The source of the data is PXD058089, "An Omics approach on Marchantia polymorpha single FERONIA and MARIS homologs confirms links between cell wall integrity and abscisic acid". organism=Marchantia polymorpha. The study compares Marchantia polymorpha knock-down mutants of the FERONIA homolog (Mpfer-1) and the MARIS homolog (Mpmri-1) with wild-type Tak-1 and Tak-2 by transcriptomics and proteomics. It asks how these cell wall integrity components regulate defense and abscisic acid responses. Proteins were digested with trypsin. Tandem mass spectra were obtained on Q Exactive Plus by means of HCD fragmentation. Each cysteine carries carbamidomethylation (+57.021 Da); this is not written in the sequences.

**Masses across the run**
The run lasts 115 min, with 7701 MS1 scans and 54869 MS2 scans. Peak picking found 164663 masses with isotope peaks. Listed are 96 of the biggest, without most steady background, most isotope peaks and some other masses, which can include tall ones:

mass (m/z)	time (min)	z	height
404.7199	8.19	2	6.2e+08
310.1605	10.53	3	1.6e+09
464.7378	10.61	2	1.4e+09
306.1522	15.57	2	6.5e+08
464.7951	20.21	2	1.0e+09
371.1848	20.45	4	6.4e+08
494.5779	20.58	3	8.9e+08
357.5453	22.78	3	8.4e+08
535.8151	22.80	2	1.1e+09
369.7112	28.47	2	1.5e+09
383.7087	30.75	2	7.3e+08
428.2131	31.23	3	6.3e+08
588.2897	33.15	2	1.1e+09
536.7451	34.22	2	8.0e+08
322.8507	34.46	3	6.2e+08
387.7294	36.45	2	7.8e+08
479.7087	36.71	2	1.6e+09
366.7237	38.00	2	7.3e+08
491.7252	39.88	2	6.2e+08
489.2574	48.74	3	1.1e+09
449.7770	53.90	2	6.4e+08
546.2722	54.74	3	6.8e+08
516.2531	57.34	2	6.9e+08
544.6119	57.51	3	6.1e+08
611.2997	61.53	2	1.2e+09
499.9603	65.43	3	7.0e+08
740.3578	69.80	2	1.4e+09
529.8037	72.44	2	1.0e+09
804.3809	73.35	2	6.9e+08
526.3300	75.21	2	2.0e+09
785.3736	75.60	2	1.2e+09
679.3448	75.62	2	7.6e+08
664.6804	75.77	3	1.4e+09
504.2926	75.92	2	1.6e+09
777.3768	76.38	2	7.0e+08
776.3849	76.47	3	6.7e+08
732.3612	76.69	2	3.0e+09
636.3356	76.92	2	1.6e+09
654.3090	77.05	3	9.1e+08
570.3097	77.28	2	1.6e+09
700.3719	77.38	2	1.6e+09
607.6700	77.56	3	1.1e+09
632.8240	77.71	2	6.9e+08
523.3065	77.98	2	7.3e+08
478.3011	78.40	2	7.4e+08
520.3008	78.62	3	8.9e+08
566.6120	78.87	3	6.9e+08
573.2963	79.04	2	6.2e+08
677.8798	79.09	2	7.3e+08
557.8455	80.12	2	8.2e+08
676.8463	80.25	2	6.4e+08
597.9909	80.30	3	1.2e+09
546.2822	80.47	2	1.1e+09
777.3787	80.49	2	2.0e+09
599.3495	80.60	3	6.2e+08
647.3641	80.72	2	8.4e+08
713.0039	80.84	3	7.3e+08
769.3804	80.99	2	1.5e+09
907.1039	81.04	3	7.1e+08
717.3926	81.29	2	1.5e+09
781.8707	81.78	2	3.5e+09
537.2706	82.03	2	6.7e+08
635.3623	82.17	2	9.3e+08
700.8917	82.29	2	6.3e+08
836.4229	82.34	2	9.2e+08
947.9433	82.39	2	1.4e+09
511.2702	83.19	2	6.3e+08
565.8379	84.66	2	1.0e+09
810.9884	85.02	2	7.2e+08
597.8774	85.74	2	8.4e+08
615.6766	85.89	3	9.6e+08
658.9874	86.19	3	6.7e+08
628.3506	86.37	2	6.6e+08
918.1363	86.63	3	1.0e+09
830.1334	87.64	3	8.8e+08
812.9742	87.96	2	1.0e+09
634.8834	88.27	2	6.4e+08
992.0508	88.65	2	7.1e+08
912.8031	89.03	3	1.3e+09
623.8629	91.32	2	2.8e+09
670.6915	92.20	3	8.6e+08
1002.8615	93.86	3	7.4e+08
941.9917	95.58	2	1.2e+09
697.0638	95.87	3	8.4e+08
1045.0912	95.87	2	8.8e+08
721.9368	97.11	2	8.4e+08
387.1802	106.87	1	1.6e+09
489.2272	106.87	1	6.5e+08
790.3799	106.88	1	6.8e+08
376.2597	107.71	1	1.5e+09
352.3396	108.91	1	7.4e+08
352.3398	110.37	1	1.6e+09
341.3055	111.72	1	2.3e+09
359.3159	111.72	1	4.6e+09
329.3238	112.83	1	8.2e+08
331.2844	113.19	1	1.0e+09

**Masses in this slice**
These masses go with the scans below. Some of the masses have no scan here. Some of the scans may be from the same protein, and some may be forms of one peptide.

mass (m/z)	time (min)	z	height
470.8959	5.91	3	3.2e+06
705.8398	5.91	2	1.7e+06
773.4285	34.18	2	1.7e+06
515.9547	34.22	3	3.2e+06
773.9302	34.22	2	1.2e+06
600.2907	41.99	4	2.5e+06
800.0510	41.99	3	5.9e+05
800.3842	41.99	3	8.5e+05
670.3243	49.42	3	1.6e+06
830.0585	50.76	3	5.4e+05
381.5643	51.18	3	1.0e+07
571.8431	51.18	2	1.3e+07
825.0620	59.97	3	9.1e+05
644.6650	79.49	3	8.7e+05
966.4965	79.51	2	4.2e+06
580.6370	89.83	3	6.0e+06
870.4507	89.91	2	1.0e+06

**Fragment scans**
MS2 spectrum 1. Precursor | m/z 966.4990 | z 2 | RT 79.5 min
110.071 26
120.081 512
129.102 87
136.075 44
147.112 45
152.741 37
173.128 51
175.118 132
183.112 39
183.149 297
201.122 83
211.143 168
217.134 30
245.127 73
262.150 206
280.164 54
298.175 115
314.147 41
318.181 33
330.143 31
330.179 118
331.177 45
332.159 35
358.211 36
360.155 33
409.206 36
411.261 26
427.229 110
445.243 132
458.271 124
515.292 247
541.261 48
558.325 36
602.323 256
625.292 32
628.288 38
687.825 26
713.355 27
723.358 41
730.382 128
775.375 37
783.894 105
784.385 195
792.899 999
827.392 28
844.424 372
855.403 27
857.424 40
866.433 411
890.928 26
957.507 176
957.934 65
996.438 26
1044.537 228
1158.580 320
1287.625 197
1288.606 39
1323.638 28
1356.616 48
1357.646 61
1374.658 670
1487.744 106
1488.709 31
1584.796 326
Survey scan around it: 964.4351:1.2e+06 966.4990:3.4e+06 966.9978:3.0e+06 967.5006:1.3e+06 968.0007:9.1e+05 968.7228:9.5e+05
Labelled peaks:
120.081: immonium F
173.128: a2
175.118: y1
183.112: b2-H2O
183.149: int. PI-CO
201.122: b2
211.143: int. PI
217.134: int. FP-CO
245.127: int. FP
262.150: y2
280.164: int. PIS-H2O
298.175: int. PIS
314.147: int. SFP-H2O
330.179: b3-H2O
332.159: int. SFP
358.211: int. FPI
427.229: b4-H2O
445.243: b4
458.271: y4
515.292: y5
541.261: int. PISEN
558.325: b5
602.323: y6
628.288: int. PISENS
687.825: y13^2+
713.355: y7-NH3
730.382: y7
783.894: y15-H2O^2+
784.385: y15-NH3^2+
792.899: y15^2+
827.392: y8-NH3
844.424: y8
857.424: y16-H2O^2+
866.433: y16^2+
957.507: y9
1044.537: y10
1158.580: y11
1287.625: y12
1374.658: y13
1487.744: y14
1584.796: y15
Match: LSFPISENSINQSGPVSR (prob. 99%)
From: DUF4005 domain-containing protein (Mp_3g23600, A0AAF6B415)

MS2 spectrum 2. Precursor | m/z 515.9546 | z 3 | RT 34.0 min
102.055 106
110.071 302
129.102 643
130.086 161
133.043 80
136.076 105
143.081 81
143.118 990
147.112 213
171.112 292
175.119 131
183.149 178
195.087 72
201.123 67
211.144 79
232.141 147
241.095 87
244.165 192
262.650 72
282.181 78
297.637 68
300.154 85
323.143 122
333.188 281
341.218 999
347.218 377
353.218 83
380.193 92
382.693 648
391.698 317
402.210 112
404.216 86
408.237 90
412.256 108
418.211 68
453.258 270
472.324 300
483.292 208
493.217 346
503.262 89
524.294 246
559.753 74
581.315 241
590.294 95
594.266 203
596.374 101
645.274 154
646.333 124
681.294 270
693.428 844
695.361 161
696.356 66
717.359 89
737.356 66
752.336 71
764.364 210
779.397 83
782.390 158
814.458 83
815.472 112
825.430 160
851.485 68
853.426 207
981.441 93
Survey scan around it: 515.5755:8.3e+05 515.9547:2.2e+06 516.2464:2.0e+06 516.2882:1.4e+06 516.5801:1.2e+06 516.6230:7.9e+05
Labelled peaks:
129.102: y1-H2O
130.086: y1-NH3
143.081: int. AA
147.112: y1
171.112: y3^2+
183.149: int. PI-CO
211.144: int. PI
244.165: y2
262.650: b6^2+
282.181: int. API
341.218: y3
347.218: y7^2+
353.218: int. APIA
382.693: b9-H2O^2+
391.698: b9^2+
412.256: y4
418.211: b10-H2O^2+
453.258: b5
483.292: y5
524.294: b6
581.315: b7
596.374: y6
693.428: y7
695.361: b8
782.390: b9
825.430: a10
853.426: b10
Match: RGPAAAGNSAPIAAPPK (prob. 99%)
From: Uncharacterized protein (AXG93_1713s1070, A0A176VRK6)

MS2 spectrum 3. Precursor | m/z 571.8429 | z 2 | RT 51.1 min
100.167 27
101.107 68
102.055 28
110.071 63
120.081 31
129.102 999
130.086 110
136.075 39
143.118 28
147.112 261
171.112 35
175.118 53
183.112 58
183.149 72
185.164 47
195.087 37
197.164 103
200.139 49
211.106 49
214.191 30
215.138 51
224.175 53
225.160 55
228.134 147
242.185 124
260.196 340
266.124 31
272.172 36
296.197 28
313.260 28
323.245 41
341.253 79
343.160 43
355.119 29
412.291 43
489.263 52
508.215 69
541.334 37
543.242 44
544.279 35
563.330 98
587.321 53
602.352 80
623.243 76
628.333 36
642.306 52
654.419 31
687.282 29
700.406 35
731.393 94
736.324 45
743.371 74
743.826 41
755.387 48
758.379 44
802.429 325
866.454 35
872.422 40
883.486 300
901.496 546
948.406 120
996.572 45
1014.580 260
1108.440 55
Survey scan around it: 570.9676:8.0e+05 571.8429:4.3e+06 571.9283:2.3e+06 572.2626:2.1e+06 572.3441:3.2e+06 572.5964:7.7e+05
Labelled peaks:
101.107: a1
102.055: immonium E
129.102: y1-H2O
130.086: y1-NH3
143.118: int. VA-CO
147.112: y1
171.112: int. VA
214.191: a2
224.175: b2-H2O
225.160: b2-NH3
242.185: b2
260.196: y2
313.260: a3
323.245: b3-H2O
341.253: b3
343.160: int. LND
412.291: b4
489.263: y4
541.334: b5
563.330: parent-NH3^2+
602.352: y5
654.419: b6
731.393: y6
802.429: y7
866.454: b8-NH3
883.486: b8
901.496: y8
996.572: b9
1014.580: y9
Match: KLVAELNDIK (prob. 99%)
From: Triosephosphate isomerase (AXG93_1154s1870, A0A176WT02)
Probable co-eluting peptide: LNLAGHCPDIDGSGCK, 3+, precursor 571.93. Ions: b2 228.134, y5 508.215, y6 623.243, y7 736.324, y9 948.406, y10 1108.440

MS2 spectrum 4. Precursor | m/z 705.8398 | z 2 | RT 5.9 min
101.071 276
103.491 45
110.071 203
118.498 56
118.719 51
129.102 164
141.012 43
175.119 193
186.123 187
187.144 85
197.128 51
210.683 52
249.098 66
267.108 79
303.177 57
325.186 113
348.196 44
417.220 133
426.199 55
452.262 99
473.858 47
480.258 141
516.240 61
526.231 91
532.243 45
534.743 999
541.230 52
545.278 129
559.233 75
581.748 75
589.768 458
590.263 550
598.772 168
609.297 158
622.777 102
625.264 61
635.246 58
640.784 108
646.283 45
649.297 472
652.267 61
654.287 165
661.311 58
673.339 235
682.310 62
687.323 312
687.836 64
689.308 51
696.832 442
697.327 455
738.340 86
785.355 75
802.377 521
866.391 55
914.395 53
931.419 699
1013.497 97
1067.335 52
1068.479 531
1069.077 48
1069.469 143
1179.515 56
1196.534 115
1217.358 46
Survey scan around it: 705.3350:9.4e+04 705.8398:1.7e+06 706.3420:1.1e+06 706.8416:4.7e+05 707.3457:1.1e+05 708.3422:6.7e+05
Labelled peaks:
101.071: immonium Q
110.071: immonium H
175.119: y1
187.144: a2
197.128: b2-H2O
249.098: int. HE-H2O
267.108: int. HE
303.177: y2
325.186: b3-H2O
417.220: y3
452.262: a4
480.258: b4
526.231: y8-NH3^2+
534.743: y8^2+
545.278: y4
589.768: y9-H2O^2+
590.263: y9-NH3^2+
598.772: y9^2+
609.297: b5
640.784: y10-NH3^2+
649.297: y10^2+
673.339: y5
696.832: parent-H2O^2+
697.327: parent-NH3^2+
738.340: b6
785.355: y6-NH3
802.377: y6
866.391: b7
914.395: y7-NH3
931.419: y7
1068.479: y8
1179.515: y9-NH3
1196.534: y9
Match: LTQHEEQQNQR (prob. 99%)
From: DUF4005 domain-containing protein (Mp_3g23600, A0AAF6B415)

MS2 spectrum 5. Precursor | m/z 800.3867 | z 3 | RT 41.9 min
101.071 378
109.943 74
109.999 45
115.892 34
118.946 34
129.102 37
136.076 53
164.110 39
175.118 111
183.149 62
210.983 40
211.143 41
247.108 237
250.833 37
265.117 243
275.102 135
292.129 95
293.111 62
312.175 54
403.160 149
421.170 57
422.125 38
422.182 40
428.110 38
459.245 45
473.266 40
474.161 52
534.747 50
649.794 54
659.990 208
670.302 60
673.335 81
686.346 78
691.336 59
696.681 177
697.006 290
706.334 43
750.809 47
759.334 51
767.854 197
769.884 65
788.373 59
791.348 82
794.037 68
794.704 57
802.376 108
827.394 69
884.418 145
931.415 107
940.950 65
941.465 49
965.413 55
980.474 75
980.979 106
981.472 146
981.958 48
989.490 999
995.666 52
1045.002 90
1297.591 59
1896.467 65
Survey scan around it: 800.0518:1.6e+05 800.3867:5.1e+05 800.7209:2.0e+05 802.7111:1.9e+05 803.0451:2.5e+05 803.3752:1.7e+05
Labelled peaks:
101.071: immonium Q
136.076: immonium Y
175.118: y1
183.149: int. PL-CO
211.143: int. PL
265.117: a2
275.102: b2-H2O
292.129: int. YQ
293.111: b2
403.160: b3-H2O
421.170: b3
534.747: y8^2+
659.990: y16^3+
673.335: y5
769.884: y12^2+
794.037: parent-H2O^3+
802.376: y6
827.394: y13^2+
884.418: y14^2+
931.415: y7
940.950: y15^2+
980.474: y16-H2O^2+
980.979: y16-NH3^2+
989.490: y16^2+
1045.002: y17-NH3^2+
1297.591: y10
Match: EYQPLNDKLTQHEEQQNQR with an M+1 precursor (prob. 99%)
From: DUF4005 domain-containing protein (Mp_3g23600, A0AAF6B415)

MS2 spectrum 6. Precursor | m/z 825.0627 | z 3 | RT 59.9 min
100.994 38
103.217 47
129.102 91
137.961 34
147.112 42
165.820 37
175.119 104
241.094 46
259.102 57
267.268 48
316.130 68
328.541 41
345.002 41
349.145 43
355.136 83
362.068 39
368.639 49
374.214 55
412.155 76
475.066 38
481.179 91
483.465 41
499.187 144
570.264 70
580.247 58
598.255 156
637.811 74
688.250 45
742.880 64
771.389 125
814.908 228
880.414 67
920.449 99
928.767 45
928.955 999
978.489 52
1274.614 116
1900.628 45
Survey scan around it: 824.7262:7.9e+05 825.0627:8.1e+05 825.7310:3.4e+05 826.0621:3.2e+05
Labelled peaks:
175.119: y1
241.094: b4-H2O
259.102: b4
316.130: int. PMS
355.136: b6-H2O
374.214: y3
412.155: b7-H2O
499.187: b8-H2O
598.255: b9-H2O
637.811: y11^2+
742.880: y13^2+
771.389: y14^2+
814.908: y15^2+
920.449: y17-NH3^2+
928.955: y17^2+
978.489: y18^2+
1274.614: y11
Match: SGGGGGGSVPMSGPISSGHQQYLAQR with an M+1 precursor (prob. 90%)
From: DUF4005 domain-containing protein (Mp_3g23600, A0AAF6B415)

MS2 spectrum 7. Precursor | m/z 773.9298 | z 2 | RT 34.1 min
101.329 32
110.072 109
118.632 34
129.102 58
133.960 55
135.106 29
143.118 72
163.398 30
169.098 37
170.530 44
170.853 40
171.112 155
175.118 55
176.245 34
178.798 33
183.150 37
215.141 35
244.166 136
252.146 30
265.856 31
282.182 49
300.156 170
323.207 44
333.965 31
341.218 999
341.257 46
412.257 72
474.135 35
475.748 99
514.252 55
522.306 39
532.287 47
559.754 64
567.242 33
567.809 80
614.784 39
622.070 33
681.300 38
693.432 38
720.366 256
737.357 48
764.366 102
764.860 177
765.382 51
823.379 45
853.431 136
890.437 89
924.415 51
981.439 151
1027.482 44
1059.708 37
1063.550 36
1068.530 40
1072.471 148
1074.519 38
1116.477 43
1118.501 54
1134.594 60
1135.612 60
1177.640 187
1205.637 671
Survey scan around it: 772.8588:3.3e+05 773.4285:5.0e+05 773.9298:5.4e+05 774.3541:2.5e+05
Labelled peaks:
129.102: y1-H2O
169.098: int. PA
244.166: y2
282.182: int. API
323.207: y3-H2O
341.218: y3
412.257: y4
475.748: b11^2+
532.287: b12^2+
567.809: b13^2+
693.432: y7
764.366: b9-H2O
853.431: b10
1063.550: b12
1134.594: b13
1177.640: a14
1205.637: b14
Match: RGPAAAGNSAPIAAPPK with an M+1 precursor (prob. 90%)
From: Uncharacterized protein (AXG93_1713s1070, A0A176VRK6)

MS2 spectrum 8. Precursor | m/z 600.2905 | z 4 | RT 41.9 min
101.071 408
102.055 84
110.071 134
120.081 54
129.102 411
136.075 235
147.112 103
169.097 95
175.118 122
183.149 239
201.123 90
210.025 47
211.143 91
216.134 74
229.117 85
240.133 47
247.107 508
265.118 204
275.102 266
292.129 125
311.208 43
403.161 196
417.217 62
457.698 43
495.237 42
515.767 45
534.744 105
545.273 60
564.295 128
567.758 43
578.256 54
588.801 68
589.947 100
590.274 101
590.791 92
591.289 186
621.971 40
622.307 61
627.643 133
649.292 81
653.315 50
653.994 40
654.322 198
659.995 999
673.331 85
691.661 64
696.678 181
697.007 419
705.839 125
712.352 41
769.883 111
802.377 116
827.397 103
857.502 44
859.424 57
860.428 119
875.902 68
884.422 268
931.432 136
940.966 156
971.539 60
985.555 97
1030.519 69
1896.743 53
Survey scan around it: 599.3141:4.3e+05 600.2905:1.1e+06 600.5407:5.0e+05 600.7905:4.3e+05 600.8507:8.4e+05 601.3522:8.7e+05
Against scan 4, the neutral mass is about 987.47 Da heavier. Recurring here: scan 4's y1, y3, y4, y5, y6, y7, y8^2+ and y10^2+.
Labelled peaks:
101.071: immonium Q
102.055: a1
110.071: immonium H
136.075: immonium Y
175.118: y1
183.149: int. PL-CO
211.143: int. PL
265.118: a2
275.102: b2-H2O
292.129: int. YQ
403.161: b3-H2O
417.217: y3
457.698: y7-NH3^2+
534.744: y8^2+
545.273: y4
589.947: y14^3+
627.643: y15^3+
649.292: y10^2+
659.995: y16^3+
673.331: y5
705.839: y11^2+
769.883: y12^2+
802.377: y6
827.397: y13^2+
875.902: y14-NH3^2+
884.422: y14^2+
931.432: y7
940.966: y15^2+
Match: EYQPLNDKLTQHEEQQNQR (prob. 99%)
From: DUF4005 domain-containing protein (Mp_3g23600, A0AAF6B415)

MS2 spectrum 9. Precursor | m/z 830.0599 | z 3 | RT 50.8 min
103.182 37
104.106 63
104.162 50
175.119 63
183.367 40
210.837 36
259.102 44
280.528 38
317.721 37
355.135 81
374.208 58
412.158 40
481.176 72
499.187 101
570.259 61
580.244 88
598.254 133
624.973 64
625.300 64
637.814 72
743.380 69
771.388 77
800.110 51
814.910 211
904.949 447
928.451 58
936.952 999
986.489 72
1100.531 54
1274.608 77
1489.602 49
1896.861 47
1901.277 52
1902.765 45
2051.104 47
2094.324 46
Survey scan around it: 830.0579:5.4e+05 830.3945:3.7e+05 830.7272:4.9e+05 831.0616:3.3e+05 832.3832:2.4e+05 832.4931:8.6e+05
Labelled peaks:
175.119: y1
259.102: b4
355.135: b6-H2O
374.208: y3
412.158: b7-H2O
499.187: b8-H2O
598.254: b9-H2O
637.814: y11^2+
771.388: y14^2+
814.910: y15^2+
904.949: y17-CH4SO^2+
928.451: y17-NH3^2+
936.952: y17^2+
986.489: y18^2+
1274.608: y11
Match: SGGGGGGSVPM[Oxidation]SGPISSGHQQYLAQR (prob. 90%)
From: DUF4005 domain-containing protein (Mp_3g23600, A0AAF6B415)

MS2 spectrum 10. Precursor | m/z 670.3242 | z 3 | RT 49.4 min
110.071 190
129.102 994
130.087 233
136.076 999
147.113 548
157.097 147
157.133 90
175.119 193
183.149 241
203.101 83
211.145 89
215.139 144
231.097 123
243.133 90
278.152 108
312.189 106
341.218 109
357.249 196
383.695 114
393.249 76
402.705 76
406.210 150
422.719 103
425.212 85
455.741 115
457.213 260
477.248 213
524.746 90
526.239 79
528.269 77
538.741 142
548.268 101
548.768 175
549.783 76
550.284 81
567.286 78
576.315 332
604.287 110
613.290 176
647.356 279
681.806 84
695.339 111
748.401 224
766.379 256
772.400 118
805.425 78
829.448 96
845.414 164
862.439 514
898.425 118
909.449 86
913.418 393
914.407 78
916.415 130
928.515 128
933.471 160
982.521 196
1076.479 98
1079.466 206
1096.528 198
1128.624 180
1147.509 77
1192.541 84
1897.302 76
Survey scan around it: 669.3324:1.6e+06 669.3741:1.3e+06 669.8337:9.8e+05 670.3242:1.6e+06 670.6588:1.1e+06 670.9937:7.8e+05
Labelled peaks:
110.071: immonium H
129.102: a2
130.087: y1-NH3
136.076: immonium Y
147.113: y1
157.097: b2
278.152: y2
383.695: b8^2+
406.210: y4
422.719: y9-H2O^2+
457.213: b9^2+
477.248: y5
538.741: b10^2+
548.768: y11^2+
567.286: b6
576.315: y6
613.290: y12-H2O^2+
647.356: y7
681.806: b13^2+
695.339: b7
748.401: y8
766.379: b8
845.414: y9-NH3
862.439: y9
913.418: b9
933.471: y10
1076.479: b10
1096.528: y11
1147.509: b11
Match: GVATHTQAM[Oxidation]YANTAVAGAMK (prob. 99%)
From: Uncharacterized protein (AXG93_1513s1190, A0A176WAS0)

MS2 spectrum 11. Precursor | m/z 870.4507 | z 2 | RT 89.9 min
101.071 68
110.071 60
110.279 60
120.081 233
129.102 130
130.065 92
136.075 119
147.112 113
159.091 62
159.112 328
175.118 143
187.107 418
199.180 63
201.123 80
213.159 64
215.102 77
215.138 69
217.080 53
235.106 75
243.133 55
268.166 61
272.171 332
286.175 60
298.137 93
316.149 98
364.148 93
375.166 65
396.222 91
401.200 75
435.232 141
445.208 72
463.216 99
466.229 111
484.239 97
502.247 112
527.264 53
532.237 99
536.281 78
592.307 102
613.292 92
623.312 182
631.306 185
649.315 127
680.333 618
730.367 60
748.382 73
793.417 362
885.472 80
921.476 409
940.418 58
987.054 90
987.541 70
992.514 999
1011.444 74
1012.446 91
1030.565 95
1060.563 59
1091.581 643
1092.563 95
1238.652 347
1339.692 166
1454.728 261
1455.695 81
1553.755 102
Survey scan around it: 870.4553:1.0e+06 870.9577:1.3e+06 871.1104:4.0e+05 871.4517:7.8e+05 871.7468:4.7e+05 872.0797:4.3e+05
Labelled peaks:
101.071: immonium Q
120.081: immonium F
136.075: immonium Y
159.112: a2
175.118: y1
187.107: b2
215.102: int. VD
217.080: int. DT
268.166: b3-H2O
272.171: y2
286.175: b3
298.137: int. VDT-H2O
316.149: int. VDT
364.148: int. DTF
401.200: b4
435.232: y3
463.216: int. VDTF
484.239: b5-H2O
502.247: b5
536.281: y4
623.312: y5
631.306: b6-H2O
649.315: b6
680.333: y6
730.367: b7-H2O
748.382: b7
793.417: y7
921.476: y8
992.514: y9
1060.563: b10
1091.581: y10
1238.652: y11
1339.692: y12
1454.728: y13
Match: SVVDTFVAQLGSTYPR (prob. 99%)
From: Peptidase A1 domain-containing protein (AXG93_2675s1150, A0A176VQW7)

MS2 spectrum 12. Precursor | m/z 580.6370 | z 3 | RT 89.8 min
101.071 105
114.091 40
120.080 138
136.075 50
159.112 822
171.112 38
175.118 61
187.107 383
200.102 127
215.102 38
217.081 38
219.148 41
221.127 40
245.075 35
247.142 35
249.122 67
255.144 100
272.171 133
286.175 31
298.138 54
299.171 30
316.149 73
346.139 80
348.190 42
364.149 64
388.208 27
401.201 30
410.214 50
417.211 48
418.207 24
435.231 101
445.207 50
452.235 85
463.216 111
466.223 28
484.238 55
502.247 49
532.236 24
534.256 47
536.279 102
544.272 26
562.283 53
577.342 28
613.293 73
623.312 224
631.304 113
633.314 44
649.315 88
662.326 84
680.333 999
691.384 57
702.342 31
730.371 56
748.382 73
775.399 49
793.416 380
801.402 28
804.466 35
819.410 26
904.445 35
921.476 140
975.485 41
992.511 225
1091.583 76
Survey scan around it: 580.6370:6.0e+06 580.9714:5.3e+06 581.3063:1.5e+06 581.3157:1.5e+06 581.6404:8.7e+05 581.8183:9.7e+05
Same neutral mass as scan 11, at another charge and at about the same time. The peaks in common include scan 11's y3, y4, y5, y6, y7, y8, y9 and y10.
Labelled peaks:
101.071: immonium Q
120.080: immonium F
136.075: immonium Y
159.112: a2
171.112: int. VA
175.118: y1
187.107: b2
200.102: int. AQ
215.102: int. VD
217.081: int. DT
219.148: int. FV-CO
221.127: int. TF-CO
247.142: int. FV
249.122: int. TF
255.144: y2-NH3
272.171: y2
286.175: b3
298.138: int. VDT-H2O
299.171: int. VAQ
316.149: int. VDT
346.139: int. DTF-H2O
348.190: int. TFV
364.149: int. DTF
388.208: y7-H2O^2+
401.201: b4
418.207: y3-NH3
435.231: y3
452.235: y8-H2O^2+
463.216: int. VDTF
484.238: b5-H2O
502.247: b5
536.279: y4
623.312: y5
631.304: b6-H2O
649.315: b6
662.326: y6-H2O
680.333: y6
730.371: b7-H2O
748.382: b7
775.399: y7-H2O
793.416: y7
801.402: b8-H2O
819.410: b8
904.445: y8-NH3
921.476: y8
975.485: y9-NH3
992.511: y9
1091.583: y10
Match: SVVDTFVAQLGSTYPR (prob. 99%)
From: Peptidase A1 domain-containing protein (AXG93_2675s1150, A0A176VQW7)

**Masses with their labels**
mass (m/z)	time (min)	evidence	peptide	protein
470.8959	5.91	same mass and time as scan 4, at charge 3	LTQHEEQQNQR	DUF4005 domain-containing protein (A0AAF6B415)
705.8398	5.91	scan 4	LTQHEEQQNQR	DUF4005 domain-containing protein (A0AAF6B415)
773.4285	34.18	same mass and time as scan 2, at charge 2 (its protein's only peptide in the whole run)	RGPAAAGNSAPIAAPPK	Uncharacterized protein (A0A176VRK6) (rests on one peptide)
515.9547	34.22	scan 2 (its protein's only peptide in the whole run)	RGPAAAGNSAPIAAPPK	Uncharacterized protein (A0A176VRK6) (rests on one peptide)
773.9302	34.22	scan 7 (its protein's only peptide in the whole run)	RGPAAAGNSAPIAAPPK with an M+1 precursor	Uncharacterized protein (A0A176VRK6) (rests on one peptide)
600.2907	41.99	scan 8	EYQPLNDKLTQHEEQQNQR	DUF4005 domain-containing protein (A0AAF6B415)
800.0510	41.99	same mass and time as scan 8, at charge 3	EYQPLNDKLTQHEEQQNQR	DUF4005 domain-containing protein (A0AAF6B415)
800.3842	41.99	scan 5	EYQPLNDKLTQHEEQQNQR with an M+1 precursor	DUF4005 domain-containing protein (A0AAF6B415)
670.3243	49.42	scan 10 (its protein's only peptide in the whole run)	GVATHTQAM[Oxidation]YANTAVAGAMK	Uncharacterized protein (A0A176WAS0) (rests on one peptide)
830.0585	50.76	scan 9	SGGGGGGSVPM[Oxidation]SGPISSGHQQYLAQR	DUF4005 domain-containing protein (A0AAF6B415)
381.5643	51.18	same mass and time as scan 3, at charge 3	KLVAELNDIK	Triosephosphate isomerase (A0A176WT02)
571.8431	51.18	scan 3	KLVAELNDIK	Triosephosphate isomerase (A0A176WT02)
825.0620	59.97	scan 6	SGGGGGGSVPMSGPISSGHQQYLAQR with an M+1 precursor	DUF4005 domain-containing protein (A0AAF6B415)
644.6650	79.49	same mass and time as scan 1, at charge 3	LSFPISENSINQSGPVSR	DUF4005 domain-containing protein (A0AAF6B415)
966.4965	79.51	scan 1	LSFPISENSINQSGPVSR	DUF4005 domain-containing protein (A0AAF6B415)
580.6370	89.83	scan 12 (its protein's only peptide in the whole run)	SVVDTFVAQLGSTYPR	Peptidase A1 domain-containing protein (A0A176VQW7) (rests on one peptide)
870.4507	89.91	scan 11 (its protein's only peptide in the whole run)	SVVDTFVAQLGSTYPR	Peptidase A1 domain-containing protein (A0A176VQW7) (rests on one peptide)

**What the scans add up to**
- Scans 1, 4, 5, 6, 8 and 9: 4 peptides of DUF4005 domain-containing protein (Mp_3g23600, A0AAF6B415). These scans cover residues 71-89, 373-398 and 592-609 of its 682 residues.